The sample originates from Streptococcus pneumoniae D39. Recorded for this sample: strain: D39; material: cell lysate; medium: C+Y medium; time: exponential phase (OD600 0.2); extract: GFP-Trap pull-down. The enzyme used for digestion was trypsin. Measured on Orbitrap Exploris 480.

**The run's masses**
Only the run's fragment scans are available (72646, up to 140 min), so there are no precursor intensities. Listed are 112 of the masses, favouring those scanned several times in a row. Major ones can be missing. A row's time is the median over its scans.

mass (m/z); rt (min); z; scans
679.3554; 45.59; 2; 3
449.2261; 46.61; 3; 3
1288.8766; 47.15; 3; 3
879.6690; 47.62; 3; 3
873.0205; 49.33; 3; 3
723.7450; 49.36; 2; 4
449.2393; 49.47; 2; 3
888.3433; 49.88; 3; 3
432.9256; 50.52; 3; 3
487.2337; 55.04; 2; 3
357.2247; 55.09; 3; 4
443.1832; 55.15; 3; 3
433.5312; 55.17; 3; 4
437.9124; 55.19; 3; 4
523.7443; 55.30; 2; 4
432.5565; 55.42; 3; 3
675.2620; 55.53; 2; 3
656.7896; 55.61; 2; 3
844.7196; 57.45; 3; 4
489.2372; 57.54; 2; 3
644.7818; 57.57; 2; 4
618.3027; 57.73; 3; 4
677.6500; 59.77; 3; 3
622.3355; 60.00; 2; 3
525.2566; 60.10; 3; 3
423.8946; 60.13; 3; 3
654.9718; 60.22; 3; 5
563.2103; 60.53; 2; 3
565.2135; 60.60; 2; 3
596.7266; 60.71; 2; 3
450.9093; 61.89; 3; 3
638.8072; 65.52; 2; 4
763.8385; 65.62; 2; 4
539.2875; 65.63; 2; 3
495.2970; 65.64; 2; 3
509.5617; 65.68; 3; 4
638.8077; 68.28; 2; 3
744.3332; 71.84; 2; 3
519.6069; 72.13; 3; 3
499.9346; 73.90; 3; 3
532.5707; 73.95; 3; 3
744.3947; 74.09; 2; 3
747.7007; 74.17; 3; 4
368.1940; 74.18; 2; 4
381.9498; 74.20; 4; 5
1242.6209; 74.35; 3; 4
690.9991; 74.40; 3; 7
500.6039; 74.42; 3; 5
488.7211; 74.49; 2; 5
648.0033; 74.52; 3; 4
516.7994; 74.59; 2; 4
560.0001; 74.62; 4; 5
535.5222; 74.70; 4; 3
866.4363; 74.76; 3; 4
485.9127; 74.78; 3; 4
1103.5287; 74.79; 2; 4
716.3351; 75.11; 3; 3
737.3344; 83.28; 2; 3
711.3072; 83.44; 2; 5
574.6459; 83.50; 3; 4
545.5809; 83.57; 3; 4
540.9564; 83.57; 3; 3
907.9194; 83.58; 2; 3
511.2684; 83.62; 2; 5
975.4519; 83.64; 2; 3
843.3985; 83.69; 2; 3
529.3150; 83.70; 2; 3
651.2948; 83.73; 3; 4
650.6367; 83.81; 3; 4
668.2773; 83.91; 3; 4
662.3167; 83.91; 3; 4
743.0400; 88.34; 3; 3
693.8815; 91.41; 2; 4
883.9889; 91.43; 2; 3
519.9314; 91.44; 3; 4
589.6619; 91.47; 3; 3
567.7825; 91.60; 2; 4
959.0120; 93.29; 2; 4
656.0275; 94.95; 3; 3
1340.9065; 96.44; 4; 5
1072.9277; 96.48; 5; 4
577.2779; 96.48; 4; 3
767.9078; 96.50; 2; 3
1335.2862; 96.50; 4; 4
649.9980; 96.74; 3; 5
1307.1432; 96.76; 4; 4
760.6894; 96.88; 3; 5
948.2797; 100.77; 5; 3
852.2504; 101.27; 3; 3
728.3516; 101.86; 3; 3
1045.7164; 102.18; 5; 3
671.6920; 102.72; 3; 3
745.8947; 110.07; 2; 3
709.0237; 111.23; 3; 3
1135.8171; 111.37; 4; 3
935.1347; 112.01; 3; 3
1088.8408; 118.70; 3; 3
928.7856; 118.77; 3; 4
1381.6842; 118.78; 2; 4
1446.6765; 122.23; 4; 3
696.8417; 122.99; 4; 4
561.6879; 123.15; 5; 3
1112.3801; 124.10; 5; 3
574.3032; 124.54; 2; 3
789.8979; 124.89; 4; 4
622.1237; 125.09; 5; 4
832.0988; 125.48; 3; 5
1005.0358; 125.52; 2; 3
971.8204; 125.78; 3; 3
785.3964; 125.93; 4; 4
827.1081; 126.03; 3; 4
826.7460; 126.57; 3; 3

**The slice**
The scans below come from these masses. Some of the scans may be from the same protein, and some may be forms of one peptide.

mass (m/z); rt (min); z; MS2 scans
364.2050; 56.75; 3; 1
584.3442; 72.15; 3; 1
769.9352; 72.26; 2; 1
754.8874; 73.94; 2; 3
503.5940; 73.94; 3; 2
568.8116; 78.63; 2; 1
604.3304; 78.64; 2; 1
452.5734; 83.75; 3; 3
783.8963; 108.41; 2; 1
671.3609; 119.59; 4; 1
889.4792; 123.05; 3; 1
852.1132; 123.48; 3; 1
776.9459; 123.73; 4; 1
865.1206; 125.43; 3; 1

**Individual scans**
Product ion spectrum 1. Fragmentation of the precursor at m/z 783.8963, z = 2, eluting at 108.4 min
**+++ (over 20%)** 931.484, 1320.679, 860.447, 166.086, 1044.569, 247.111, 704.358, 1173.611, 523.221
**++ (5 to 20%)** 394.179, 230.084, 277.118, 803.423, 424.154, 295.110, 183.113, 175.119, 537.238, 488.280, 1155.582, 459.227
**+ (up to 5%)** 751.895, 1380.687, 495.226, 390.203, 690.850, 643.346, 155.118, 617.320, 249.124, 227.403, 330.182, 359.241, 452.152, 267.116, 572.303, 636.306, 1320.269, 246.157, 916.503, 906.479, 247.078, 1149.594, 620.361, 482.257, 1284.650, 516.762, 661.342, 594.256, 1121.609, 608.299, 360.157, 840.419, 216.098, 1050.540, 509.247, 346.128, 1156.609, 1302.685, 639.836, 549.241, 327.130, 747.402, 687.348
Peak labels: 175.119: y1+, 183.113: b2-CH4SO+, 246.157: y2+, 247.111: b2+, 249.124: int FE-CO, 267.116: int M(ox)F-CO, 277.118: int FE, 295.110: int M(ox)F, 330.182: b3-CH4SO+, 359.241: y3+, 390.203: int FEI, 394.179: b3+, 424.154: int M(ox)FE, 459.227: b4-CH4SO+, 488.280: y4+, 495.226: a4+, 523.221: b4+, 537.238: int M(ox)FEI, 572.303: b5-CH4SO+, 617.320: y5+, 636.306: b5+, 643.346: b6-CH4SO+, 704.358: y6+, 751.895: p-CH4SO++, 803.423: y7+, 860.447: y8+, 931.484: y9+, 1044.569: y10+, 1173.611: y11+, 1320.679: y12+
Rank 1: VM(ox)FEIAGVSEEIAR (0.99)

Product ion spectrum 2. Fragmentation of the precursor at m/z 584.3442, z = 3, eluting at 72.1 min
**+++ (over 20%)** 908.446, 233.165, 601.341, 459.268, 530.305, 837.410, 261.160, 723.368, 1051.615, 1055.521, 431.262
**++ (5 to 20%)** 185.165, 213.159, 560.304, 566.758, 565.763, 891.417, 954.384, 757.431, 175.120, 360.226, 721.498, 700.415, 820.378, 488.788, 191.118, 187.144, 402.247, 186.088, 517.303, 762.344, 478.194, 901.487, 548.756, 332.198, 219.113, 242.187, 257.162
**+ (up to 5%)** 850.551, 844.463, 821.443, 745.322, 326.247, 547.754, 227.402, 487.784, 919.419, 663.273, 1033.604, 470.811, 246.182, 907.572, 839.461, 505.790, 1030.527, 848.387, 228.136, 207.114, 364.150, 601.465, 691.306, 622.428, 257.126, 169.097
Peak labels: 175.120: y1+, 185.165: a2+, 186.088: int AGG, 213.159: b2+, 228.136: int GVA, 257.126: int AAGG, 257.162: y2-NH3+, 326.247: b3+, 402.247: y4+, 459.268: y5+, 517.303: b11-H2O++, 530.305: y6+, 601.341: y7+, 622.428: b6+, 700.415: y8+, 721.498: b7+, 757.431: y9+, 844.463: y10+, 850.551: b8+, 901.487: y11+, 907.572: b9+, 1030.527: y12+, 1033.604: b11-H2O+, 1051.615: b11+
Rank 1: VLLKPAVEGSGVAAGGAVR (0.99)

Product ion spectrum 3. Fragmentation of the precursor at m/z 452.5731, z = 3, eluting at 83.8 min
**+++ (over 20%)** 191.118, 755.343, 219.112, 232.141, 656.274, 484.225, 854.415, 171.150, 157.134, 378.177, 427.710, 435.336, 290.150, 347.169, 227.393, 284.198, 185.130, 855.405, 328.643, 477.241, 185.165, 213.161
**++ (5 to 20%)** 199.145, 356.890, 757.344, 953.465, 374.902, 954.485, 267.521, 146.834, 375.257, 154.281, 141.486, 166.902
Peak labels: 157.134: int AL-CO, 171.150: int VV-CO, 185.130: int AL, 185.165: int LV-CO, 191.118: a2+, 199.145: int VV, 213.161: int LV, 219.112: b2+, 232.141: y2+, 284.198: int ALV, 290.150: b3+, 328.643: y6++, 347.169: y3+, 378.177: y7++, 427.710: y8++, 477.241: y9++, 484.225: y4+, 656.274: y6+, 755.343: y7+, 854.415: y8+, 953.465: y9+
Rank 1: FAALVVVGDHN(deam)GR (0.99)

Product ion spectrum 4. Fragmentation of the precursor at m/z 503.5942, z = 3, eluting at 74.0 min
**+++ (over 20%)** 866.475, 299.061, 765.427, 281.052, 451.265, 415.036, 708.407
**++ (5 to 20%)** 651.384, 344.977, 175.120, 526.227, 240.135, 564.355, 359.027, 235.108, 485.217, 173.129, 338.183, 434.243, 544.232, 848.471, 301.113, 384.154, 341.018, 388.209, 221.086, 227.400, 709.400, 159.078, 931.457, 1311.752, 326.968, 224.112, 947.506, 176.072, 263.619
Peak labels: 159.078: int TG, 175.120: y1+, 301.113: int DGQ, 338.183: y2+, 434.243: y3-NH3+, 451.265: y3+, 526.227: b6-H2O+, 544.232: b6+, 564.355: y4+, 651.384: y5+, 708.407: y6+, 765.427: y7+, 848.471: y8-H2O+, 866.475: y8+
Rank 1: AADGQTVTGGSILYR (0.99)

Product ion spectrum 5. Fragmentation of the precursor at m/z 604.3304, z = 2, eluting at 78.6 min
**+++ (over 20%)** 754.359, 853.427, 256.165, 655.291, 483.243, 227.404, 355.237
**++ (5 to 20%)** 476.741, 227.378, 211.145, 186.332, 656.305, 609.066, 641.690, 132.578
Peak labels: 256.165: b3+, 355.237: b4+, 483.243: y4+, 655.291: y6+, 754.359: y7+, 853.427: y8+
Rank 1: AALVVVGDHNGR (0.90)

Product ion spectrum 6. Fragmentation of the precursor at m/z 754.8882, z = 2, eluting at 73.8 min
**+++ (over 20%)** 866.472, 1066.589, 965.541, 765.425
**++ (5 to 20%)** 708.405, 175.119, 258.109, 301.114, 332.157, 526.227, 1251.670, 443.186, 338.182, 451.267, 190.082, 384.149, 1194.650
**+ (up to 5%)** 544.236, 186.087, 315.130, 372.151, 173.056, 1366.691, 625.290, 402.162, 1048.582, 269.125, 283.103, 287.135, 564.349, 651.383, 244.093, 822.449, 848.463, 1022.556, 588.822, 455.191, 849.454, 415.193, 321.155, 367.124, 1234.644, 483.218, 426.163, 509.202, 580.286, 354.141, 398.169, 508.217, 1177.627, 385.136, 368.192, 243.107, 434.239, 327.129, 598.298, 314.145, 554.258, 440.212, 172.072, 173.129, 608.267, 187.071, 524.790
Same neutral mass as scan 4, in a different charge state and at about the same time. The peaks in common include scan 4's y1+, y2+, y3+, y4+, y5+, y6+, y7+ and y8+.
Peak labels: 173.056: int DG, 175.119: y1+, 186.087: int GQ, 187.071: int AD, 244.093: int ADG, 258.109: b3+, 287.135: a4+, 301.114: int DGQ, 315.130: b4+, 321.155: y2-NH3+, 338.182: y2+, 372.151: int ADGQ, 402.162: int DGQT, 415.193: a5+, 426.163: b5-NH3+, 434.239: y3-NH3+, 443.186: b5+, 451.267: y3+, 524.790: y10-H2O++, 526.227: b6-H2O+, 544.236: b6+, 564.349: y4+, 588.822: y11-H2O++, 625.290: b7-H2O+, 651.383: y5+, 708.405: y6+, 765.425: y7+, 848.463: y8-H2O+, 849.454: y8-NH3+, 866.472: y8+, 965.541: y9+, 1048.582: y10-H2O+, 1066.589: y10+, 1177.627: y11-NH3+, 1194.650: y11+, 1234.644: y12-NH3+, 1251.670: y12+, 1366.691: y13+
Rank 1: AADGQTVTGGSILYR (0.99)

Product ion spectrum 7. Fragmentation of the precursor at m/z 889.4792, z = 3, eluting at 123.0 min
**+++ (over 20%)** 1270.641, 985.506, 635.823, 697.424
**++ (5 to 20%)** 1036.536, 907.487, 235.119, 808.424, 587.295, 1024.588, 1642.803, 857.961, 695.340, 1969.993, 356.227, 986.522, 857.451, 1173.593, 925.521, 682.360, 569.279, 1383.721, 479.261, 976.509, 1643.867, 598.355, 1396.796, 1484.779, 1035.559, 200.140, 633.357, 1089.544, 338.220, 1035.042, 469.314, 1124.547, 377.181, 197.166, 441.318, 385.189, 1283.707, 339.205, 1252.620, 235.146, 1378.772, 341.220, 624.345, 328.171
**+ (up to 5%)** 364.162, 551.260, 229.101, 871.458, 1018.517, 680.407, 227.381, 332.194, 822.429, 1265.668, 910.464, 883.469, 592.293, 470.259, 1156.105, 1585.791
Peak labels: 200.140: y2-H2O+, 229.101: int PM, 235.119: int PH, 328.171: int VPM, 332.194: y4+, 338.220: b3-H2O+, 339.205: b3-NH3+, 341.220: int NLI, 356.227: b3+, 364.162: int PHE, 385.189: int PMVG, 441.318: a4+, 469.314: b4+, 470.259: int NLIE, 479.261: y5+, 587.295: y11++, 598.355: b5+, 633.357: b12-H2O++, 635.823: y12++, 680.407: b6-NH3+, 695.340: y7+, 697.424: b6+, 808.424: y8+, 871.458: y17++, 883.469: p-H2O+++, 907.487: y9+, 925.521: b8+, 976.509: y19-H2O++, 985.506: y19++, 1018.517: y10-H2O+, 1024.588: b9+, 1035.042: y20++, 1036.536: y10+, 1156.105: y22++, 1173.593: y11+, 1252.620: y12-H2O+, 1270.641: y12+, 1283.707: b12+, 1378.772: b13-H2O+, 1383.721: y13+, 1396.796: b13+, 1484.779: y14+, 1969.993: y19+
Rank 1: KNLIEVPMVGTTIPHEVLSEFGGAK (0.99)

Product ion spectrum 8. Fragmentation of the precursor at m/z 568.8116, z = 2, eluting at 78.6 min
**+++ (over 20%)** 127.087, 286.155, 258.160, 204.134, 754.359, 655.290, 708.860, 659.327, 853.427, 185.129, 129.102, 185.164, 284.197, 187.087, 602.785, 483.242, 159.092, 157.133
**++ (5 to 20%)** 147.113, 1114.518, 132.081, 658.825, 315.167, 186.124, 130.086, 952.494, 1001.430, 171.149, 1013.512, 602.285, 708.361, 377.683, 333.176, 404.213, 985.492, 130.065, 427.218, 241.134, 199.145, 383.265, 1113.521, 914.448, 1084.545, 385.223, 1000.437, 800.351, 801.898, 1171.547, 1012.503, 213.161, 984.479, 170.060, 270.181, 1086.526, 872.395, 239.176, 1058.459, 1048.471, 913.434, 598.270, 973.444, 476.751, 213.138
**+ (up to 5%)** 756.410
Relative to scan 5, this peptide measures about 71.04 Da lighter. Shared peaks include scan 5's y4+, y6+, y7+ and y8+. Shifted by that mass: scan 5's b3+ to 185.129 (b2+ here), b4+ to 284.197 (b3+ here).
Peak labels: 157.133: a2+, 185.129: b2+, 284.197: b3+, 377.683: y7++, 383.265: b4+, 427.218: y8++, 476.751: y9++, 483.242: y4+, 598.270: y5+, 655.290: y6+, 754.359: y7+, 853.427: y8+, 952.494: y9+
Rank 1: ALVVVGDHNGR (0.99)

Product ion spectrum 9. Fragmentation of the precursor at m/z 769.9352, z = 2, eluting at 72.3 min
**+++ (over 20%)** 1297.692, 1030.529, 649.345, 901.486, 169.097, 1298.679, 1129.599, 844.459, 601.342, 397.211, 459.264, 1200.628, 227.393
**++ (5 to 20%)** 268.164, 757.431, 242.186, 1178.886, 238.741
Against scan 2, the neutral mass is about 212.15 Da lighter. Shared peaks include scan 2's y5+, y7+, y9+, y10+, y11+ and y12+.
Peak labels: 169.097: int PA, 242.186: b2+, 268.164: int PAV, 397.211: int PAVE, 459.264: y5+, 601.342: y7+, 649.345: y15++, 757.431: y9+, 844.459: y10+, 901.486: y11+, 1030.529: y12+, 1129.599: y13+, 1200.628: y14+, 1297.692: y15+
Rank 1: LKPAVEGSGVAAGGAVR (0.99)

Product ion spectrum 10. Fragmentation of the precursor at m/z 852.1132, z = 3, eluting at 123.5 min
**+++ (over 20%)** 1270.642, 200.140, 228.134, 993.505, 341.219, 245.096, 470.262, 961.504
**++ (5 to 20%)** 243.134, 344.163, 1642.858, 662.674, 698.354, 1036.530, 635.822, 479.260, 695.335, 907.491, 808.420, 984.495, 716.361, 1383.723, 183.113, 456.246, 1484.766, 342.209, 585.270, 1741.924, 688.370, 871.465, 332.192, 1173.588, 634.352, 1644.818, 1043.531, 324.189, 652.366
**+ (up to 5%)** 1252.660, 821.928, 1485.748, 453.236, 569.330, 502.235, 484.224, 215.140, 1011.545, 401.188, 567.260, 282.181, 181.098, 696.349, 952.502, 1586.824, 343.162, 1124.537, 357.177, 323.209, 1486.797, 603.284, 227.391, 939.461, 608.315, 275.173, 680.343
Relative to scan 7, the neutral mass is about 112.10 Da lighter. Shared peaks include that scan's y9+, y10+, y11+, y12+, y12++, y13+, y14+ and y17++.
Peak labels: 200.140: a2+, 215.140: int TI, 228.134: b2+, 243.134: int IE, 245.096: int PM(ox), 275.173: y3+, 323.209: b3-H2O+, 324.189: b3-NH3+, 332.192: y4+, 341.219: b3+, 344.163: int VPM(ox), 401.188: int PM(ox)VG, 453.236: b4-NH3+, 470.262: b4+, 479.260: y5+, 502.235: int PM(ox)VGT, 569.330: b5+, 603.284: int PM(ox)VGTT, 608.315: y6+, 635.822: y12++, 695.335: y7+, 808.420: y8+, 821.928: y16++, 871.465: y17++, 907.491: y9+, 961.504: y19-CH4SO++, 984.495: y19-H2O++, 993.505: y19++, 1036.530: y10+, 1173.588: y11+, 1270.642: y12+, 1383.723: y13+, 1484.766: y14+, 1642.858: y16+, 1741.924: y17+
Rank 1: NLIEVPM(ox)VGTTIPHEVLSEFGGAK (0.99)

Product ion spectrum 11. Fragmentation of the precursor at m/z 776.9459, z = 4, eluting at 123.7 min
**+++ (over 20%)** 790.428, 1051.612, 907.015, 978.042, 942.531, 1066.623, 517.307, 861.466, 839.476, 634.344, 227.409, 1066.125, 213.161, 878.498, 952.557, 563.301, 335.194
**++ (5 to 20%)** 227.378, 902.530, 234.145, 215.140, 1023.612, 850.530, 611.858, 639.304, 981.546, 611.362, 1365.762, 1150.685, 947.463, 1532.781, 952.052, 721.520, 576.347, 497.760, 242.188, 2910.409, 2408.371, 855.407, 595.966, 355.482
Peak labels: 213.161: b2+, 215.140: int IT, 234.145: y2+, 242.188: int LK, 335.194: y3+, 517.307: b11-H2O++, 563.301: y5+, 611.362: b13++, 611.858: b13++ M+1, 634.344: y6+, 790.428: y8+, 850.530: b8+, 861.466: y9+, 878.498: y18++, 902.530: b20++, 907.015: y19++, 942.531: y20++, 952.052: b21++, 952.557: b21++ M+1, 978.042: y21++, 1023.612: a11+, 1051.612: b11+, 1066.125: b23++, 1066.623: b23++ M+1, 1150.685: b12+
Rank 1: VLLKPAVEGSGVAAGGAVRAVVELAGVADITSK (0.99)

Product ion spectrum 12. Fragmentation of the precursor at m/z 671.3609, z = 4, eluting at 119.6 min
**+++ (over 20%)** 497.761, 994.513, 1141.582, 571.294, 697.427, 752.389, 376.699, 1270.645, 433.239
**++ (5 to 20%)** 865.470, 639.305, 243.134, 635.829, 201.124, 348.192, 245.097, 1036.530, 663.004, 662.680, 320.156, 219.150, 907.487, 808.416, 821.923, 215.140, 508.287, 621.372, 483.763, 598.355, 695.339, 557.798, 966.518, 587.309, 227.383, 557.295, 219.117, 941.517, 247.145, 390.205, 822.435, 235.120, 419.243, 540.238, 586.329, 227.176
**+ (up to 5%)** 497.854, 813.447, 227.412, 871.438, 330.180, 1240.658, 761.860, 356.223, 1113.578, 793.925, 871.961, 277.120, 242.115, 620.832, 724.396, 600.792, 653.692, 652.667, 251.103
Against scan 7, this peptide measures about 16.00 Da heavier. The peaks in common include that scan's b6+, y7+, y8+, y9+, y10+, y11++, y12+ and y12++. Moved by the same mass: that scan's b8+ to 941.517.
Peak labels: 201.124: y2-NH3+, 356.223: b3+, 587.309: y11++, 598.355: b5+, 635.829: y12++, 662.680: y19+++, 695.339: y7+, 697.427: b6+, 808.416: y8+, 821.923: y16++, 822.435: b23+++, 907.487: y9+, 941.517: b8+, 1036.530: y10+, 1270.645: y12+
Rank 1: KNLIEVPM(ox)VGTTIPHEVLSEFGGAK (0.99)

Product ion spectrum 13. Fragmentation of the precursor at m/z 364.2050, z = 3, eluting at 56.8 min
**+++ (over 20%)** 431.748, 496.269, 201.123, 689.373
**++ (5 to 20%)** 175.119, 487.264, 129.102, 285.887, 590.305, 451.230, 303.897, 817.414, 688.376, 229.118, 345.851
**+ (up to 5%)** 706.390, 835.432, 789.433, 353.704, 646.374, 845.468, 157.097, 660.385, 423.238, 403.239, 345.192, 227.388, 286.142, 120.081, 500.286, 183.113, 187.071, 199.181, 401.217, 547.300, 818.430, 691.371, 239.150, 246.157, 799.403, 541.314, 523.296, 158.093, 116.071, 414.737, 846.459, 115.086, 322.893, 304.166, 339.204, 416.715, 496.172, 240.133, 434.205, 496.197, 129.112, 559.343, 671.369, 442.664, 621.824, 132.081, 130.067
Peak labels: 120.081: imm F, 129.102: int GV-CO, 129.112: imm R, 157.097: int GV, 158.093: y1-NH3+, 175.119: y1+, 187.071: int EG, 201.123: a2+, 229.118: b2+, 286.142: b3+, 304.166: y2+, 345.192: y5-NH3++, 353.704: y5++, 403.239: y6++, 423.238: y7-NH3++, 431.748: y7++, 434.205: y3-NH3+, 451.230: y3+, 487.264: y8-H2O++, 496.269: y8++, 590.305: y4-NH3+, 689.373: y5-NH3+, 845.468: y7-NH3+
Rank 1: VEGVVRFER (0.99)

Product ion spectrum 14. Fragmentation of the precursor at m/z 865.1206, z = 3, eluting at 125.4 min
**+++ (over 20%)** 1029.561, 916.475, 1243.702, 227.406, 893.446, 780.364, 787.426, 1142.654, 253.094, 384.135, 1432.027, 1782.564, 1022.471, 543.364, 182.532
Peak labels: 543.364: y5+, 780.364: b7+, 787.426: y7+, 893.446: b8+, 916.475: y8+, 1022.471: b9+, 1029.561: y9+, 1142.654: y10+, 1243.702: y11+
Rank 1: ASHQIDQIESQITLIEEDIAAIR (0.90)

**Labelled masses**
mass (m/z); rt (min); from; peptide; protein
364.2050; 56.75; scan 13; VEGVVRFER; rpmA
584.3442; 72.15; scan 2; VLLKPAVEGSGVAAGGAVR; rpsE
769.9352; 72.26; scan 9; LKPAVEGSGVAAGGAVR; rpsE
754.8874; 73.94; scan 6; AADGQTVTGGSILYR; rpmA
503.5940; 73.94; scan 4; AADGQTVTGGSILYR; rpmA
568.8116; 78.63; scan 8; ALVVVGDHNGR; rpsE
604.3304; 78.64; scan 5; AALVVVGDHNGR; rpsE
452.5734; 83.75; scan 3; FAALVVVGDHN(deam)GR; rpsE
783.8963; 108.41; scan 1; VM(ox)FEIAGVSEEIAR; rplP
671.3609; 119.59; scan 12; KNLIEVPM(ox)VGTTIPHEVLSEFGGAK; rpsE
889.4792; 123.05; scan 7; KNLIEVPMVGTTIPHEVLSEFGGAK; rpsE
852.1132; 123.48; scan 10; NLIEVPM(ox)VGTTIPHEVLSEFGGAK; rpsE
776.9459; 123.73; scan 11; VLLKPAVEGSGVAAGGAVRAVVELAGVADITSK; rpsE
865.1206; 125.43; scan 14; ASHQIDQIESQITLIEEDIAAIR; ezrA

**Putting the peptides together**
- Scans 2, 3, 5, 7, 8, 9, 10, 11 and 12: 8 peptides of Small ribosomal subunit protein uS5 (rpsE, Q04ML9). These scans cover residues 32-44 and 68-125 of its 164 residues.
- Scans 4, 6 and 13: 2 peptides of Large ribosomal subunit protein bL27 (rpmA, Q04KI2). These scans cover residues 36-50 and 74-82 of its 97 residues.